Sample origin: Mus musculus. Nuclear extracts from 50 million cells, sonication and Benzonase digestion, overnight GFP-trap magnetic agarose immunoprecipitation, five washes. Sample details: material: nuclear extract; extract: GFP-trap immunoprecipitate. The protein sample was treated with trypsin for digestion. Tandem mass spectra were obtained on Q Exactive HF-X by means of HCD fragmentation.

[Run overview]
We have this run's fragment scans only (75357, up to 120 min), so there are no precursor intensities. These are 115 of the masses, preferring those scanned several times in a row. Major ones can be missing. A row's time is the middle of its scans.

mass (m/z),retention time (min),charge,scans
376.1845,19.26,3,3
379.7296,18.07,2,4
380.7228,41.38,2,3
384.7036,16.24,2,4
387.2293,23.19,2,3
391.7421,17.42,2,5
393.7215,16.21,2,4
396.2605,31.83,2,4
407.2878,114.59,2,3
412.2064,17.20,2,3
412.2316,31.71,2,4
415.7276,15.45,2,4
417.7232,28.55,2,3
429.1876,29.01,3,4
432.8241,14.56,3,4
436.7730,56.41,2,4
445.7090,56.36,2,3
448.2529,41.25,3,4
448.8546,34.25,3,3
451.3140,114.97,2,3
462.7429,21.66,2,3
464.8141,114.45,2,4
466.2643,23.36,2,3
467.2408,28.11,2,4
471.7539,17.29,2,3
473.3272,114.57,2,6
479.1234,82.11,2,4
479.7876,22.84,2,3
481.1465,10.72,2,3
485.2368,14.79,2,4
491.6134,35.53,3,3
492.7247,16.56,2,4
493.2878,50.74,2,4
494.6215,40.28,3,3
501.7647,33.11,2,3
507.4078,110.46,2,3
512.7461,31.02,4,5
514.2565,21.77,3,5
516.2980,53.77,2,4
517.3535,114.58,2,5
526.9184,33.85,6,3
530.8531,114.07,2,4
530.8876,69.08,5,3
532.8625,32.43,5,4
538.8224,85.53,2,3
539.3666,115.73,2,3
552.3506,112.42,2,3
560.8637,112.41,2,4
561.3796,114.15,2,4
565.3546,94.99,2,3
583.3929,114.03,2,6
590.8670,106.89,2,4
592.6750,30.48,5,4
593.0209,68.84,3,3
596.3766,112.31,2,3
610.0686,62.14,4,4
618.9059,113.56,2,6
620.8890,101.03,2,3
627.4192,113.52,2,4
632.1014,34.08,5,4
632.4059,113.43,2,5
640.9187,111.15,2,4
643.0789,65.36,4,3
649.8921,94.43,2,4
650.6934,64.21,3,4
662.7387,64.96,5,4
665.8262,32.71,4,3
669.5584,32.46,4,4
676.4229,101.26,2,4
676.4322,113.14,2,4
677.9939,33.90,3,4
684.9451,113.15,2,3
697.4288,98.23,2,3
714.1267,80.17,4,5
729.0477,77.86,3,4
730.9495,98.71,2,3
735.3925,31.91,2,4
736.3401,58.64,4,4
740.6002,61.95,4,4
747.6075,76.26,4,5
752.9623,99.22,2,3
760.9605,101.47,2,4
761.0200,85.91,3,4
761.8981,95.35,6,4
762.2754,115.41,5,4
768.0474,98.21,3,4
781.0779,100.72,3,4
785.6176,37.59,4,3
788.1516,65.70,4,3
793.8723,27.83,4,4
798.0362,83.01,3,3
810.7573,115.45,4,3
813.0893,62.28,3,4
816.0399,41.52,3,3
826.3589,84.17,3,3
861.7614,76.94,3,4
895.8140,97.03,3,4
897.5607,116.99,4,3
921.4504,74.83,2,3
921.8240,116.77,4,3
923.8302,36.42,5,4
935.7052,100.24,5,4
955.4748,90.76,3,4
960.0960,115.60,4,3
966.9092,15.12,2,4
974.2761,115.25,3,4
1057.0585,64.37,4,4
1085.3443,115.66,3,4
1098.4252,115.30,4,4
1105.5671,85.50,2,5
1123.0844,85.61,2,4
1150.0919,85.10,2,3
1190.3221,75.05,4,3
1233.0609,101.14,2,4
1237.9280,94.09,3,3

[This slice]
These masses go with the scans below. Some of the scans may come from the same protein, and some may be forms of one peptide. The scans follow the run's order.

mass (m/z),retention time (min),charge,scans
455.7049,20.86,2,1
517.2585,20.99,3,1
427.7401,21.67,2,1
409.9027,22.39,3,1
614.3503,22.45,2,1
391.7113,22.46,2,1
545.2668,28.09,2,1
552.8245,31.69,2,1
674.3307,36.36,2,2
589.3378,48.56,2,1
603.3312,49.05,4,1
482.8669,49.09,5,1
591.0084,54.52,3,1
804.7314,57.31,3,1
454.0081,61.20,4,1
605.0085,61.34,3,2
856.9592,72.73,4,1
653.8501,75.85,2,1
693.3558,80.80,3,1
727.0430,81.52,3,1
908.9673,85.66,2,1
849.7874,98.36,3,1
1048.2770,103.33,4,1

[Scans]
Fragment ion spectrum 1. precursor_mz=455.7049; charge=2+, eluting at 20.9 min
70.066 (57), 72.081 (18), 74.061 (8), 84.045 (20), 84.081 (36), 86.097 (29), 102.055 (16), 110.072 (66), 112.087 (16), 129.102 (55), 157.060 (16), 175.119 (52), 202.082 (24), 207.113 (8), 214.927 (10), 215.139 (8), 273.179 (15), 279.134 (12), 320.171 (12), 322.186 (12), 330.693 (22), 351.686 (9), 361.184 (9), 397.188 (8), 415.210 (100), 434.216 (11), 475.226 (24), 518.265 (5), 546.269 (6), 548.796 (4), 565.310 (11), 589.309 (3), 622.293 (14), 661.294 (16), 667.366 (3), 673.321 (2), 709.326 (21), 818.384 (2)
Fragment matches: 175.119 = y1, 361.184 = y3, 475.226 = y4, 622.293 = y5, 709.326 = y6, 202.082 = b2, 112.087 = immonium R-NH3
Assignment: SNSFNADR
Estimated confidence: 0.99
Other contenders: nothing close
Source protein: Protein TASOR (Tasor, Q69ZR9)

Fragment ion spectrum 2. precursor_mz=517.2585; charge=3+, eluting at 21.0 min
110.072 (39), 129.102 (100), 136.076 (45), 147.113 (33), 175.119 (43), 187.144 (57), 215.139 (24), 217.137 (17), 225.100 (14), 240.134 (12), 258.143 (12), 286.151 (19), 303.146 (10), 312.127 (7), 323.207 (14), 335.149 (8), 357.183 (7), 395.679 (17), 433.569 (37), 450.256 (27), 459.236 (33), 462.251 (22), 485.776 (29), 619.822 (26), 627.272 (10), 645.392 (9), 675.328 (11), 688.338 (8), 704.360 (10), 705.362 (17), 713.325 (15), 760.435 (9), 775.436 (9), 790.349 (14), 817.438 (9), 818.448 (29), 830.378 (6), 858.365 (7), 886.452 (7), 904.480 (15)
Fragment matches: 147.113 = y1, 645.392 = y5, 323.207 = y5^2, 760.435 = y6, 462.251 = y7^2, 619.822 = y10^2, 688.338 = y11^2, 459.236 = y11^3, 312.127 = b3, 627.272 = b6, 790.349 = b7, 395.679 = b7^2, 129.102 = y1-H2O, 110.072 = immonium H, 136.076 = immonium Y
Assignment: SSHSLDYDKDRVK
Estimated confidence: 0.99
Other contenders: nothing close
Source protein: Protein TASOR (Tasor, Q69ZR9)

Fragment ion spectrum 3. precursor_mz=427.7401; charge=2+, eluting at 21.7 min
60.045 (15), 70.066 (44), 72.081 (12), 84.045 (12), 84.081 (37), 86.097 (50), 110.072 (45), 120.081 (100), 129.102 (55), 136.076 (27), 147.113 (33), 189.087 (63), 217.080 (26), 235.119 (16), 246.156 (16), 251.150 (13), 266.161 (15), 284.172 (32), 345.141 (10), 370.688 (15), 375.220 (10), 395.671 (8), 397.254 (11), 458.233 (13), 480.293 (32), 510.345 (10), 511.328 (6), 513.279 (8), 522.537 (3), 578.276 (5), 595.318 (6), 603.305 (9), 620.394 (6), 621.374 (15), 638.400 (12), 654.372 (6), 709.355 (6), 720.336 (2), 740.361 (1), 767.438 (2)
Fragment matches: 147.113 = y1, 284.172 = y2, 397.254 = y3, 510.345 = y4, 638.400 = y5, 767.438 = y6, 217.080 = b2, 345.141 = b3, 458.233 = b4, 129.102 = y1-H2O, 266.161 = y2-H2O, 621.374 = y5-NH3, 375.220 = y6-H2O^2, 60.045 = a1, 189.087 = a2, 251.150 = LH internal, 84.045 = immonium E-H2O, 84.081 = immonium K-NH3, 86.097 = immonium L/I, 110.072 = immonium H
Assignment: SEQLLHK
Estimated confidence: 0.99
Other contenders: nothing close
Source protein: Dual specificity protein kinase TTK (Ttk, P35761)

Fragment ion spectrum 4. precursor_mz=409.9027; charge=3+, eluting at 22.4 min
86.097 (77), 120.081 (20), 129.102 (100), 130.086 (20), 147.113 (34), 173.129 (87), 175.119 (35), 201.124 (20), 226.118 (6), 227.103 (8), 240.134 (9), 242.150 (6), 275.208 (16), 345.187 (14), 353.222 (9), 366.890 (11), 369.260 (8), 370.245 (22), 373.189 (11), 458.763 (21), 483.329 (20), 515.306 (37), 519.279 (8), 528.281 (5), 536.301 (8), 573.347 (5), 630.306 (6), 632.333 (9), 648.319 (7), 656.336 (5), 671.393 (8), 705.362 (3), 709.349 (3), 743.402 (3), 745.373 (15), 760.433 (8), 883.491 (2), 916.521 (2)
Fragment matches: 147.113 = y1, 275.208 = y2, 519.279 = y4, 648.319 = y5, 745.373 = y6, 373.189 = y6^2, 370.245 = b3, 483.329 = b4, 129.102 = y1-H2O, 130.086 = y1-NH3, 630.306 = y5-H2O, 240.134 = b2-NH3, 120.081 = b2-H2O^2, 353.222 = b3-NH3, 227.103 = PE internal, 242.150 = QL internal, 86.097 = immonium L/I
Assignment: KQLLPEEDKK
Estimated confidence: 0.99
Other contenders: nothing close
Source protein: Dual specificity protein kinase TTK (Ttk, P35761)

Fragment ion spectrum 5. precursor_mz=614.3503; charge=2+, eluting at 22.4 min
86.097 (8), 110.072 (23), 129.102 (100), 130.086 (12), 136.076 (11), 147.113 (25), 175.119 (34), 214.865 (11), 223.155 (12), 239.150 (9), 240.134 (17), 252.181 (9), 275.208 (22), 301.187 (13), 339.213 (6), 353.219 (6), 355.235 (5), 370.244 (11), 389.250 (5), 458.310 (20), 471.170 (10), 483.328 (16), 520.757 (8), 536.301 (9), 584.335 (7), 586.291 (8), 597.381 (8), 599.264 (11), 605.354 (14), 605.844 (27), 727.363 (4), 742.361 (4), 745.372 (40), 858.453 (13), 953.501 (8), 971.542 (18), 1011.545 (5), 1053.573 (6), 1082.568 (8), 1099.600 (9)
The same neutral mass as scan 4, at another charge and at about the same time. Shared peaks include that scan's b3, b4, y1, y2 and y6.
Fragment matches: 147.113 = y1, 275.208 = y2, 745.372 = y6, 858.453 = y7, 971.542 = y8, 1099.600 = y9, 370.244 = b3, 483.328 = b4, 953.501 = b8, 129.102 = y1-H2O, 130.086 = y1-NH3, 727.363 = y6-H2O, 1082.568 = y9-NH3, 239.150 = b2-H2O, 240.134 = b2-NH3, 353.219 = b3-NH3, 605.844 = prec-NH3^2, 355.235 = QLL internal, 471.170 = PEED internal, 599.264 = PEEDK internal, 86.097 = immonium L/I
Assignment: KQLLPEEDKK
Estimated confidence: 0.99
Other contenders: nothing close
Source protein: Dual specificity protein kinase TTK (Ttk, P35761)

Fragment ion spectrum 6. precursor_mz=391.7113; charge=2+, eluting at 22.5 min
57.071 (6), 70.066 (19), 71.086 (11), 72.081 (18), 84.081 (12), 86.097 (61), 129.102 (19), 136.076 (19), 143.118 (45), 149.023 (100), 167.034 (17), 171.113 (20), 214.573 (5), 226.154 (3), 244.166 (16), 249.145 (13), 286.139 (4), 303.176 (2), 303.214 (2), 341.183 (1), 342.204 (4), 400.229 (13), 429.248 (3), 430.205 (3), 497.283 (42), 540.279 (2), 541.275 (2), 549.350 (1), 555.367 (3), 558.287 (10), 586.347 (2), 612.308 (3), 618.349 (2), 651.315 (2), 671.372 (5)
Fragment matches: 303.176 = y3, 400.229 = y4, 497.283 = y5, 249.145 = y5^2, 612.308 = y6, 171.113 = b2, 286.139 = b3, 143.118 = a2, 70.066 = immonium P, 72.081 = immonium V
Assignment: AVDPPGAR
Estimated confidence: 0.98
Other contenders: nothing close
Source protein: Lysine-specific demethylase 6B (Kdm6b, Q5NCY0)

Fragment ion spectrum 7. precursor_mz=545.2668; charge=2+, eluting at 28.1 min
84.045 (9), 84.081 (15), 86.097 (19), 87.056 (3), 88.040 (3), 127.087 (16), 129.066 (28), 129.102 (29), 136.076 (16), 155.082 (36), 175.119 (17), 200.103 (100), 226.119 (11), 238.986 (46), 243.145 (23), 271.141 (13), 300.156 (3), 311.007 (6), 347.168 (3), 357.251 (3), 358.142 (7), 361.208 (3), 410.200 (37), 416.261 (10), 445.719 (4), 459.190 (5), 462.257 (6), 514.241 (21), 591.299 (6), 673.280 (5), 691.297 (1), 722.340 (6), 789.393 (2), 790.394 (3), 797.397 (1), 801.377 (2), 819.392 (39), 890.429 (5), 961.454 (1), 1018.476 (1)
Fragment matches: 361.208 = y3, 462.257 = y4, 591.299 = y5, 722.340 = y6, 819.392 = y7, 410.200 = y7^2, 890.429 = y8, 445.719 = y8^2, 129.066 = b2, 200.103 = b3, 271.141 = b4, 129.102 = y1-H2O, 801.377 = y7-H2O, 243.145 = a4, 358.142 = PME internal, 459.190 = PMET internal, 84.045 = immonium E-H2O, 84.081 = immonium K-NH3, 88.040 = immonium D
Assignment: AGAAPMETVDK
Estimated confidence: 0.99
Other contenders: nothing close
Source protein: Selenoprotein H (Selenoh, Q3UQA7)

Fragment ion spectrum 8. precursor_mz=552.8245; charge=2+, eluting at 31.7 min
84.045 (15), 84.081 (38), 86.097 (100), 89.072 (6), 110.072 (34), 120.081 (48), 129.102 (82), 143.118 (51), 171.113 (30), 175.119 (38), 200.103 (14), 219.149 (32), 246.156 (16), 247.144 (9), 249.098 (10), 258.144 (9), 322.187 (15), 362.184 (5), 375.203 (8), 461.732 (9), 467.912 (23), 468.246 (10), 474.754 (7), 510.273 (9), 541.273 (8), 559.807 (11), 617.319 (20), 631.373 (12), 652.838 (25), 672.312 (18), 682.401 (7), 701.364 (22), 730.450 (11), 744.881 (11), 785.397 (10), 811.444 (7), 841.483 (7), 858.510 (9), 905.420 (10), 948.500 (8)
Fragment matches: 631.373 = y5, 730.450 = y6, 858.510 = y7, 247.144 = b2, 375.203 = b3, 129.102 = y1-H2O, 841.483 = y7-NH3, 219.149 = a2, 84.045 = immonium E-H2O, 84.081 = immonium K-NH3, 86.097 = immonium L/I, 120.081 = immonium F
Assignment: VFQVLNEKK
Estimated confidence: 0.90
Other contenders: nothing close
Source protein: Dual specificity protein kinase TTK (Ttk, P35761)

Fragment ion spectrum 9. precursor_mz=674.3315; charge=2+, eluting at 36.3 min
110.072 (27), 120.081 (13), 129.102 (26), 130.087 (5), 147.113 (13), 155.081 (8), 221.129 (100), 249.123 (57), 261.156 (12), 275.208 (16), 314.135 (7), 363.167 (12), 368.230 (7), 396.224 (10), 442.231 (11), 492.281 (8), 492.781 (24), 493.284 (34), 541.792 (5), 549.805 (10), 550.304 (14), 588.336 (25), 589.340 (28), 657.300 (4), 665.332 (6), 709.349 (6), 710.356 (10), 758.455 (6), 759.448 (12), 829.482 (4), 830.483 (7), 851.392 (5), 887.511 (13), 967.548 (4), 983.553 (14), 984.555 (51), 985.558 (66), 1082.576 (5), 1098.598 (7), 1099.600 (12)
Fragment matches: 147.113 = y1, 261.156 = y2, 657.300 = b6, 129.102 = y1-H2O, 130.087 = y1-NH3, 665.332 = prec-H2O^2, 110.072 = immonium H, 120.081 = immonium F
Assignment: HSDGFLTETVNK
Estimated confidence: 0.90
Other contenders: nothing close
Source protein: Protein TASOR (Tasor, Q69ZR9)

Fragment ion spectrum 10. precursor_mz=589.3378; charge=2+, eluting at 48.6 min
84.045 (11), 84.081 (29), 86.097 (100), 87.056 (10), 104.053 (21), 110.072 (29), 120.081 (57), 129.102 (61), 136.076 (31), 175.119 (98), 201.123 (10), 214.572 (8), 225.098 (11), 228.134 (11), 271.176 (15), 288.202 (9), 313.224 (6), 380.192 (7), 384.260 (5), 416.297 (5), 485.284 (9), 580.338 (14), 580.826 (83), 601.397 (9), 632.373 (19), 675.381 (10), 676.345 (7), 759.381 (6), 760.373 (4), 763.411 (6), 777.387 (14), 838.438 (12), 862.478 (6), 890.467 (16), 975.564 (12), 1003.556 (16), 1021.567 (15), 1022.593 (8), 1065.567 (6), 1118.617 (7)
Fragment matches: 175.119 = y1, 288.202 = y2, 601.397 = y5, 1021.567 = y9, 676.345 = b6, 777.387 = b7, 890.467 = b8, 1003.556 = b9, 271.176 = y2-NH3, 384.260 = y3-NH3, 759.381 = b7-H2O, 380.192 = b7-H2O^2, 862.478 = a8, 975.564 = a9, 580.338 = prec-H2O^2, 580.826 = prec-NH3^2, 201.123 = VT internal, 84.045 = immonium E-H2O, 86.097 = immonium L/I, 120.081 = immonium F
Assignment: RGSFEVTLLR
Estimated confidence: 0.99
Other contenders: nothing close
Source protein: Selenoprotein H (Selenoh, Q3UQA7)

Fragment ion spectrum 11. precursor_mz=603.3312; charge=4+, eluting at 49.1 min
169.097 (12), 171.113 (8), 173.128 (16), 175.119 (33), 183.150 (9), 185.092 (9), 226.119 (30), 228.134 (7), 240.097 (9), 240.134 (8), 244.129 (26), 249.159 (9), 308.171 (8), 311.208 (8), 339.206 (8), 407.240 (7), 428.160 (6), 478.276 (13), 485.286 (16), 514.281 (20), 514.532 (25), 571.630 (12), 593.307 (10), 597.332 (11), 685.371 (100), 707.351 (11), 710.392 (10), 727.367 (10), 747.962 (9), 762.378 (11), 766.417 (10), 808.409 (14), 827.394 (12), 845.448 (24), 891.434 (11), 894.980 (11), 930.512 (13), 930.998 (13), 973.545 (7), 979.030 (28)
Fragment matches: 175.119 = y1, 766.417 = y15^2, 845.448 = y17^2, 894.980 = y18^2, 979.030 = y20^2, 685.371 = y21^3, 244.129 = b3, 226.119 = b3-H2O, 339.206 = b4-H2O, 169.097 = PA internal, 171.113 = AV internal
Assignment: GVSLPPAVSANHSHAAAALASLGRR
Estimated confidence: 0.90
Other contenders: nothing close
Source protein: Protein TASOR (Tasor, Q69ZR9)

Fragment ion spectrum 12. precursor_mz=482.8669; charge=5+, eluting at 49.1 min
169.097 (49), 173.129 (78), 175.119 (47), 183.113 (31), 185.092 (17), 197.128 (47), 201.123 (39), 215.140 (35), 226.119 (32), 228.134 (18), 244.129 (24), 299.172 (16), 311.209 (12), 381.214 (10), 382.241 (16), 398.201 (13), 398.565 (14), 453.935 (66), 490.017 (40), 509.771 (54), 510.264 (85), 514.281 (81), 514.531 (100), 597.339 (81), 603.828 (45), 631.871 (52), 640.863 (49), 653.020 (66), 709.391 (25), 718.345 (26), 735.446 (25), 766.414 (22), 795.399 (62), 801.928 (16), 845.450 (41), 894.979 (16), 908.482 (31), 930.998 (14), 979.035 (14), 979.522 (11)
Same neutral mass as scan 11, in a different charge state and at about the same time. Shared peaks include that scan's b3, y1, y15^2, y17^2, y18^2 and y20^2.
Fragment matches: 175.119 = y1, 597.339 = y12^2, 398.565 = y12^3, 640.863 = y13^2, 709.391 = y14^2, 766.414 = y15^2, 801.928 = y16^2, 845.450 = y17^2, 894.979 = y18^2, 979.035 = y20^2, 653.020 = y20^3, 244.129 = b3, 226.119 = b3-H2O
Assignment: GVSLPPAVSANHSHAAAALASLGRR
Estimated confidence: 0.90
Other contenders: nothing close
Source protein: Protein TASOR (Tasor, Q69ZR9)

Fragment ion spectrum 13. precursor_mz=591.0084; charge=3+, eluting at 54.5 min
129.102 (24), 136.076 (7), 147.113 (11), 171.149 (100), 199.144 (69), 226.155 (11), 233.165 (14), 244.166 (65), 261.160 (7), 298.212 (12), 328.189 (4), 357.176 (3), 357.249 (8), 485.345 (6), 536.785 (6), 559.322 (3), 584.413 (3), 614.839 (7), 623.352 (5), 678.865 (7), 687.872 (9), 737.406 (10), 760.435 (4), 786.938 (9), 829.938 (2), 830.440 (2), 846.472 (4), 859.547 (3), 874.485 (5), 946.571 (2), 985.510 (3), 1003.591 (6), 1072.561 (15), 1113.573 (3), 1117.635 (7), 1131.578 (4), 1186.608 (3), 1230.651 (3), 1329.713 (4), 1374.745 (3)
Fragment matches: 147.113 = y1, 244.166 = y2, 357.249 = y3, 485.345 = y4, 584.413 = y5, 859.547 = y7, 946.571 = y8, 1003.591 = y9, 1117.635 = y10, 559.322 = y10^2, 623.352 = y11^2, 1374.745 = y12, 687.872 = y12^2, 737.406 = y13^2, 786.938 = y14^2, 199.144 = b2, 298.212 = b3, 129.102 = y1-H2O, 226.155 = y2-H2O, 614.839 = y11-NH3^2, 678.865 = y12-H2O^2, 171.149 = a2, 328.189 = VVE internal, 357.176 = VEQ internal
Assignment: VVVVEQNGSFQVKIPK
Estimated confidence: 0.99
Other contenders: nothing close
Source protein: Zinc finger protein 740 (Znf740, Q6NZQ6)

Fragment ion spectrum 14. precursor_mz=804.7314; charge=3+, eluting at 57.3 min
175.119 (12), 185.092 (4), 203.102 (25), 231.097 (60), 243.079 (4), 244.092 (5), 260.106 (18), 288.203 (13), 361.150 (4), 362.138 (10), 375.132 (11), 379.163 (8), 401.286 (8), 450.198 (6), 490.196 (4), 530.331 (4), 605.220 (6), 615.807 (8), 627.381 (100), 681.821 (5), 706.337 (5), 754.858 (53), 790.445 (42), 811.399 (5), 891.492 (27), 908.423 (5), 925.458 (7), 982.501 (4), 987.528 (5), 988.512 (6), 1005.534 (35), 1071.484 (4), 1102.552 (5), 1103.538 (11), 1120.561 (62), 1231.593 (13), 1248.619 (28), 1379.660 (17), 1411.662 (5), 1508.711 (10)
Fragment matches: 175.119 = y1, 908.423 = y8, 1071.484 = y9, 1411.662 = y12, 706.337 = y12^2, 1508.711 = y13, 754.858 = y13^2, 811.399 = y14^2, 925.458 = y16^2, 379.163 = b3, 450.198 = b4, 361.150 = b3-H2O, 362.138 = b3-NH3
Assignment: YSQAIEVLPPDKYGQNESFAR
Estimated confidence: 0.90
Other contenders: nothing close
Source protein: Dual specificity protein kinase TTK (Ttk, P35761)
Another precursor seems to contribute: TEMQDNTYPEILR (2+), giving 231.097 = b2, 288.203 = y2, 401.286 = y3, 490.196 = b4, 530.331 = y4, 605.220 = b5, 627.381 = y5, 790.445 = y6, 891.492 = y7, 1005.534 = y8, 1120.561 = y9, 1248.619 = y10, 1379.660 = y11

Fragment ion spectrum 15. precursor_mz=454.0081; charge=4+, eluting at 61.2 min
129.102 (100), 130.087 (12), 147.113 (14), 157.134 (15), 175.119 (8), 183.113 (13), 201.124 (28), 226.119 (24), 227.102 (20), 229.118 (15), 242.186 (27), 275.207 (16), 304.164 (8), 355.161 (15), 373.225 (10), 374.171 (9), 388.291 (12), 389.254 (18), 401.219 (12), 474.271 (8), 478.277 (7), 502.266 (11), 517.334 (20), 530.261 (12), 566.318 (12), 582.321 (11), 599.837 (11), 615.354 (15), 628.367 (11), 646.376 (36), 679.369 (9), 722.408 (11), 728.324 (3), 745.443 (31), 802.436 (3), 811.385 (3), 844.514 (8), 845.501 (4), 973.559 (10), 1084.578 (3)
Fragment matches: 147.113 = y1, 275.207 = y2, 388.291 = y3, 517.334 = y4, 646.376 = y5, 745.443 = y6, 373.225 = y6^2, 844.514 = y7, 973.559 = y8, 599.837 = y10^2, 242.186 = b2, 389.254 = b3, 615.354 = b5, 129.102 = y1-H2O, 130.087 = y1-NH3, 628.367 = y5-H2O, 478.277 = y8-H2O^2, 1084.578 = y9-NH3, 201.124 = EV-CO internal, 226.119 = PQ internal, 227.102 = PE internal, 229.118 = EV internal, 355.161 = EPQ internal, 374.171 = FPE internal, 502.266 = KFPE internal
Assignment: LKFPEPQEVVEELKK
Estimated confidence: 0.99
Other contenders: nothing close
Source protein: Selenoprotein H (Selenoh, Q3UQA7)

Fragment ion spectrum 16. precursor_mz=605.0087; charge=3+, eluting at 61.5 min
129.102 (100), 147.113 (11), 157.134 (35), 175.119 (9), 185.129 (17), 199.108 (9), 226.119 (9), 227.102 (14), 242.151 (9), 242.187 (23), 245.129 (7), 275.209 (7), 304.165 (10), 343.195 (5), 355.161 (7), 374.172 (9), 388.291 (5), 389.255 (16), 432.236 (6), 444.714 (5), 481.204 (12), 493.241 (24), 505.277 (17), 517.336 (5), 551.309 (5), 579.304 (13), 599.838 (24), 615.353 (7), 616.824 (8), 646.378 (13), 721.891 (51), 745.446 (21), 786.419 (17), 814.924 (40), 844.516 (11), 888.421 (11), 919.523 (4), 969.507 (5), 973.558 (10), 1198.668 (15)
Same neutral mass as scan 15, at another charge and at about the same time. Shared peaks include scan 15's y2, y3, y4, y5, y6, y7, y8 and y10^2.
Fragment matches: 147.113 = y1, 275.209 = y2, 388.291 = y3, 517.336 = y4, 646.378 = y5, 745.446 = y6, 844.516 = y7, 973.558 = y8, 551.309 = y9^2, 1198.668 = y10, 599.838 = y10^2, 786.419 = y13^2, 242.187 = b2, 389.255 = b3, 615.353 = b5, 969.507 = b8, 129.102 = y1-H2O, 355.161 = EPQ internal, 374.172 = FPE internal
Assignment: LKFPEPQEVVEELKK
Estimated confidence: 0.99
Other contenders: nothing close
Source protein: Selenoprotein H (Selenoh, Q3UQA7)

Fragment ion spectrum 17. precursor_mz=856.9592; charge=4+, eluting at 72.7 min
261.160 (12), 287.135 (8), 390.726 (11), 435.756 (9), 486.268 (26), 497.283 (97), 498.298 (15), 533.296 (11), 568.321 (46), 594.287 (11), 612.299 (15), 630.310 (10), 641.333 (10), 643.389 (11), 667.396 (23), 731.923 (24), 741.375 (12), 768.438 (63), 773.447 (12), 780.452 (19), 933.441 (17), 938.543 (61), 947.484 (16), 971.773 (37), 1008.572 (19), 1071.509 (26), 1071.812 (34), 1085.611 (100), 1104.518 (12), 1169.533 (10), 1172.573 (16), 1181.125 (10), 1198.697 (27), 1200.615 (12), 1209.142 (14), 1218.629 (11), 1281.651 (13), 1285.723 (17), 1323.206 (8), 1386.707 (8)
Fragment matches: 643.389 = y5, 780.452 = y6, 390.726 = y6^2, 1008.572 = y8, 533.296 = y9^2, 1281.651 = y11, 641.333 = y11^2, 498.298 = b4, 741.375 = b6, 667.396 = b11^2, 731.923 = b12^2, 1209.142 = b21^2, 1323.206 = b23^2, 497.283 = b8-NH3^2, 1200.615 = b21-NH3^2
Assignment: IRLDQDRLPIIEPVINEESEGIDHNIQIR
Estimated confidence: 0.90
Other contenders: nothing close
Source protein: Non-structural maintenance of chromosomes element 4 (Nsmce4a, G3XA30)

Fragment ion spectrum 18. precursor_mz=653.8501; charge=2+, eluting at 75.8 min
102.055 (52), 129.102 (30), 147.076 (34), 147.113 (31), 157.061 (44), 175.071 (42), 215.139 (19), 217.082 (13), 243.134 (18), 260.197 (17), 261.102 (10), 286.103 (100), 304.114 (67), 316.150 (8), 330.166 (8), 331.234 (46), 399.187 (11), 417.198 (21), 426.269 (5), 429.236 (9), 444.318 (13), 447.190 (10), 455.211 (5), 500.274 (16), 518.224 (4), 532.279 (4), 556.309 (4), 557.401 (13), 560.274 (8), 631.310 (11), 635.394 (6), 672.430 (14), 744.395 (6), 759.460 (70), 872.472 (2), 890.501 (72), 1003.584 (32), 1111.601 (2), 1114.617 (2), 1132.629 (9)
Fragment matches: 147.113 = y1, 260.197 = y2, 331.234 = y3, 444.318 = y4, 557.401 = y5, 672.430 = y6, 759.460 = y7, 890.501 = y8, 1003.584 = y9, 1132.629 = y10, 175.071 = b2, 304.114 = b3, 417.198 = b4, 129.102 = y1-H2O, 1114.617 = y10-H2O, 157.061 = b2-H2O, 286.103 = b3-H2O, 399.187 = b4-H2O, 147.076 = a2, 215.139 = EL-CO internal, 217.082 = SE internal, 243.134 = EL internal, 316.150 = SDL internal, 330.166 = SEL internal, 429.236 = SDLI internal, 447.190 = LMSD internal, 102.055 = immonium E
Assignment: SSELMSDLIALK
Estimated confidence: 0.99
Other contenders: nothing close
Source protein: Dual specificity protein kinase TTK (Ttk, P35761)

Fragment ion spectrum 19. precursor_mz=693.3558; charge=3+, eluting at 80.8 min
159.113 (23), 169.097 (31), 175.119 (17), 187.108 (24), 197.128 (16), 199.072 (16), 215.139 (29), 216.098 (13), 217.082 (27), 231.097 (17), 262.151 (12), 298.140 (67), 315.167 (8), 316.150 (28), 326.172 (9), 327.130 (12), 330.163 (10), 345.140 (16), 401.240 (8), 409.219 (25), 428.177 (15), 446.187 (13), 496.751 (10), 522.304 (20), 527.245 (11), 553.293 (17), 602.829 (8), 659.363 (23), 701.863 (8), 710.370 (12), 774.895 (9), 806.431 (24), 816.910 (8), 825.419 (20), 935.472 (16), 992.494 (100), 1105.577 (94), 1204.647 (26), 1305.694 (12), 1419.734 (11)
Fragment matches: 175.119 = y1, 262.151 = y2, 409.219 = y3, 522.304 = y4, 659.363 = y5, 806.431 = y6, 935.472 = y7, 992.494 = y8, 496.751 = y8^2, 1105.577 = y9, 553.293 = y9^2, 1204.647 = y10, 602.829 = y10^2, 1305.694 = y11, 1419.734 = y12, 710.370 = y12^2, 774.895 = y13^2, 825.419 = y14^2, 187.108 = b2, 316.150 = b3, 701.863 = y12-NH3^2, 816.910 = y14-NH3^2, 169.097 = b2-H2O, 298.140 = b3-H2O, 159.113 = a2, 197.128 = IT-H2O internal, 199.072 = SE-H2O internal, 215.139 = IT internal, 216.098 = NT internal, 217.082 = SE internal, 231.097 = TE internal, 315.167 = NTV internal, 327.130 = TEN-H2O internal, 345.140 = TEN internal, 446.187 = TENT internal
Assignment: VSEITENTVLGEFHLFSR
Estimated confidence: 0.99
Other contenders: nothing close
Source protein: Protein TASOR (Tasor, Q69ZR9)

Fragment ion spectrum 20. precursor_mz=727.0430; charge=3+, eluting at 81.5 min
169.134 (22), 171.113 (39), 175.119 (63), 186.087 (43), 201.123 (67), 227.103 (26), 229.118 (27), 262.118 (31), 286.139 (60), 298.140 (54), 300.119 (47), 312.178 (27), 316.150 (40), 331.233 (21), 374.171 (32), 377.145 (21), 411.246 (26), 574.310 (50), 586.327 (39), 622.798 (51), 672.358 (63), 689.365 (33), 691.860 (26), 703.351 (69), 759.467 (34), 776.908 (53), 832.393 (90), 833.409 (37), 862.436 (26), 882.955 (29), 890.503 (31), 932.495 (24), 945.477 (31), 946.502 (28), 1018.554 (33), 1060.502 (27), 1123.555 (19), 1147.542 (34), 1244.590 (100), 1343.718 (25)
Relative to scan 18, this peptide measures about 872.42 Da heavier. The peaks in common include scan 18's y3, y7 and y8.
Fragment matches: 331.233 = y3, 759.467 = y7, 890.503 = y8, 882.955 = y16^2, 932.495 = y17^2, 316.150 = b3, 298.140 = b3-H2O
Assignment: DSLVSNEKSSELMSDLIALK
Estimated confidence: 0.90
Other contenders: nothing close
Source protein: Dual specificity protein kinase TTK (Ttk, P35761)

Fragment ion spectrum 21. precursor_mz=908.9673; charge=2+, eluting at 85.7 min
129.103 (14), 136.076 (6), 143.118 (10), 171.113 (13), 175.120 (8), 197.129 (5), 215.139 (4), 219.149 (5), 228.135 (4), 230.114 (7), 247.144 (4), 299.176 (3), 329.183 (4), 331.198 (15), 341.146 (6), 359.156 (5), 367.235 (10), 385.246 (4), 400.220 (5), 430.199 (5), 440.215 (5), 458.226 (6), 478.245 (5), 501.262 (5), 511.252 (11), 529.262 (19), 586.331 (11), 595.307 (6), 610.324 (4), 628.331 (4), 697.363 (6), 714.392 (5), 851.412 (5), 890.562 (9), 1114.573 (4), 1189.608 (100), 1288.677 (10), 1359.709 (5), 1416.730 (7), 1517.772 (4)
Fragment matches: 175.120 = y1, 478.245 = y4, 851.412 = y7, 1189.608 = y10, 595.307 = y10^2, 1288.677 = y11, 1359.709 = y12, 1416.730 = y13, 1517.772 = y14, 171.113 = b2, 458.226 = b5, 529.262 = b6, 628.331 = b7, 440.215 = b5-H2O, 511.252 = b6-H2O, 610.324 = b7-H2O, 143.118 = a2, 197.129 = VP internal, 228.135 = GAV internal, 230.114 = TGA internal, 329.183 = TGAV internal, 359.156 = ETGA internal
Assignment: AVETGAVPLQMLETAMR
Estimated confidence: 0.99
Other contenders: nothing close
Source protein: Dual specificity protein kinase TTK (Ttk, P35761)

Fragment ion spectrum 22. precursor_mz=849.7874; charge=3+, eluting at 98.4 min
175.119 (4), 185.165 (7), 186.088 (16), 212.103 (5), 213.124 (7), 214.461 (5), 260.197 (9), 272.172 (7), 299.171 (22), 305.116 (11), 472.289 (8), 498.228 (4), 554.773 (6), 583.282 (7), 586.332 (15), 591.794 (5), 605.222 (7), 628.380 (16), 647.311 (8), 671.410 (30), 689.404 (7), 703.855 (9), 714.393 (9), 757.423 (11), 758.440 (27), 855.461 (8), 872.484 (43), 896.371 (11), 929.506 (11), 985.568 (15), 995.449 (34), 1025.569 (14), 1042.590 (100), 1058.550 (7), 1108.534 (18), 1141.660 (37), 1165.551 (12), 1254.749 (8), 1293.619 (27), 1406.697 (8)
Fragment matches: 260.197 = y2, 671.410 = y6, 758.440 = y7, 872.484 = y8, 985.568 = y9, 1042.590 = y10, 1141.660 = y11, 1254.749 = y12, 605.222 = b6, 995.449 = b9, 498.228 = b9^2, 1108.534 = b10, 554.773 = b10^2, 1165.551 = b11, 583.282 = b11^2, 1293.619 = b12, 647.311 = b12^2, 1406.697 = b13, 703.855 = b13^2, 855.461 = y8-NH3, 1025.569 = y10-NH3, 212.103 = b3-H2O, 186.088 = GQ internal, 299.171 = LGQ internal
Assignment: GATDEMKYVLGQLVGLNSPNSILK
Estimated confidence: 0.99
Other contenders: nothing close
Source protein: Dual specificity protein kinase TTK (Ttk, P35761)

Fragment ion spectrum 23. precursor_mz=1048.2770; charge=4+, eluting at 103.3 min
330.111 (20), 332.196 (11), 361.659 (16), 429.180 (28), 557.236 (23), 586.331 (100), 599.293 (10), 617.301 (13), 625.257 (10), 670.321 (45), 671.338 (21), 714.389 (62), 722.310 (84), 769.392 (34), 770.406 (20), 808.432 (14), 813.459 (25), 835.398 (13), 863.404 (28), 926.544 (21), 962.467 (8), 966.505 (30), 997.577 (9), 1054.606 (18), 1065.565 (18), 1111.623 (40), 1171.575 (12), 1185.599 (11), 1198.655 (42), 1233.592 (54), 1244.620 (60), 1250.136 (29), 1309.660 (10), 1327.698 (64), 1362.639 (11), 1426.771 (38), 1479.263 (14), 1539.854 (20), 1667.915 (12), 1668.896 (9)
Fragment matches: 599.293 = y4, 863.404 = y6, 962.467 = y7, 1233.592 = y10, 617.301 = y10^2, 1362.639 = y11, 332.196 = b3, 1479.263 = b26^2, 1426.771 = b13-H2O
Assignment: ALFQPLTPGSREFEDVLNILHSSYLEPSSVTYFNYR
Estimated confidence: 0.60
Other contenders: nothing close
Source protein: Protein TASOR (Tasor, Q69ZR9), if the peptide is right

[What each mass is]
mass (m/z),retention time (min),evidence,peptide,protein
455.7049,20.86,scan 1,SNSFNADR,Tasor
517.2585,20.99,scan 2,SSHSLDYDKDRVK,Tasor
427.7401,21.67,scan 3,SEQLLHK,Ttk
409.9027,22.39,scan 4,KQLLPEEDKK,Ttk
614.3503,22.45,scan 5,KQLLPEEDKK,Ttk
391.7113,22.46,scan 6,AVDPPGAR,Kdm6b
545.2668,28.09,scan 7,AGAAPMETVDK,Selenoh
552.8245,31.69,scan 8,VFQVLNEKK,Ttk
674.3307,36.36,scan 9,HSDGFLTETVNK,Tasor
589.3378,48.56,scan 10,RGSFEVTLLR,Selenoh
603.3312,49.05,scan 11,GVSLPPAVSANHSHAAAALASLGRR,Tasor
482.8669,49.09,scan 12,GVSLPPAVSANHSHAAAALASLGRR,Tasor
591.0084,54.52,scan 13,VVVVEQNGSFQVKIPK,Znf740
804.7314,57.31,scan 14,YSQAIEVLPPDKYGQNESFAR,Ttk
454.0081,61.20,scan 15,LKFPEPQEVVEELKK,Selenoh
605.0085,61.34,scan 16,LKFPEPQEVVEELKK,Selenoh
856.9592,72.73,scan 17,IRLDQDRLPIIEPVINEESEGIDHNIQIR,Nsmce4a
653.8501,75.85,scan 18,SSELMSDLIALK,Ttk
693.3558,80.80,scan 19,VSEITENTVLGEFHLFSR,Tasor
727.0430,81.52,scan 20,DSLVSNEKSSELMSDLIALK,Ttk
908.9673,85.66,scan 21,AVETGAVPLQMLETAMR,Ttk
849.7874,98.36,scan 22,GATDEMKYVLGQLVGLNSPNSILK,Ttk
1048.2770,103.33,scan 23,ALFQPLTPGSREFEDVLNILHSSYLEPSSVTYFNYR (uncertain),"Tasor, if the peptide is right"

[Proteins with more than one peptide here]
- Scans 1, 2, 9, 11, 12 and 19: 5 peptides of Protein TASOR (Tasor, Q69ZR9). These scans cover residues 337-344, 665-677, 777-788, 968-985 and 1051-1075 of its 1610 residues. Scan 23 may belong here too.
- Scans 3, 4, 5, 8, 14, 18, 20, 21 and 22: 8 peptides of Dual specificity protein kinase TTK (Ttk, P35761). These scans cover residues 87-107, 158-181, 188-197, 358-377, 538-546 and 803-826 of its 856 residues.
- Scans 7, 10, 15 and 16: 3 peptides of Selenoprotein H (Selenoh, Q3UQA7). These scans cover residues 10-20, 70-79 and 99-113 of its 116 residues.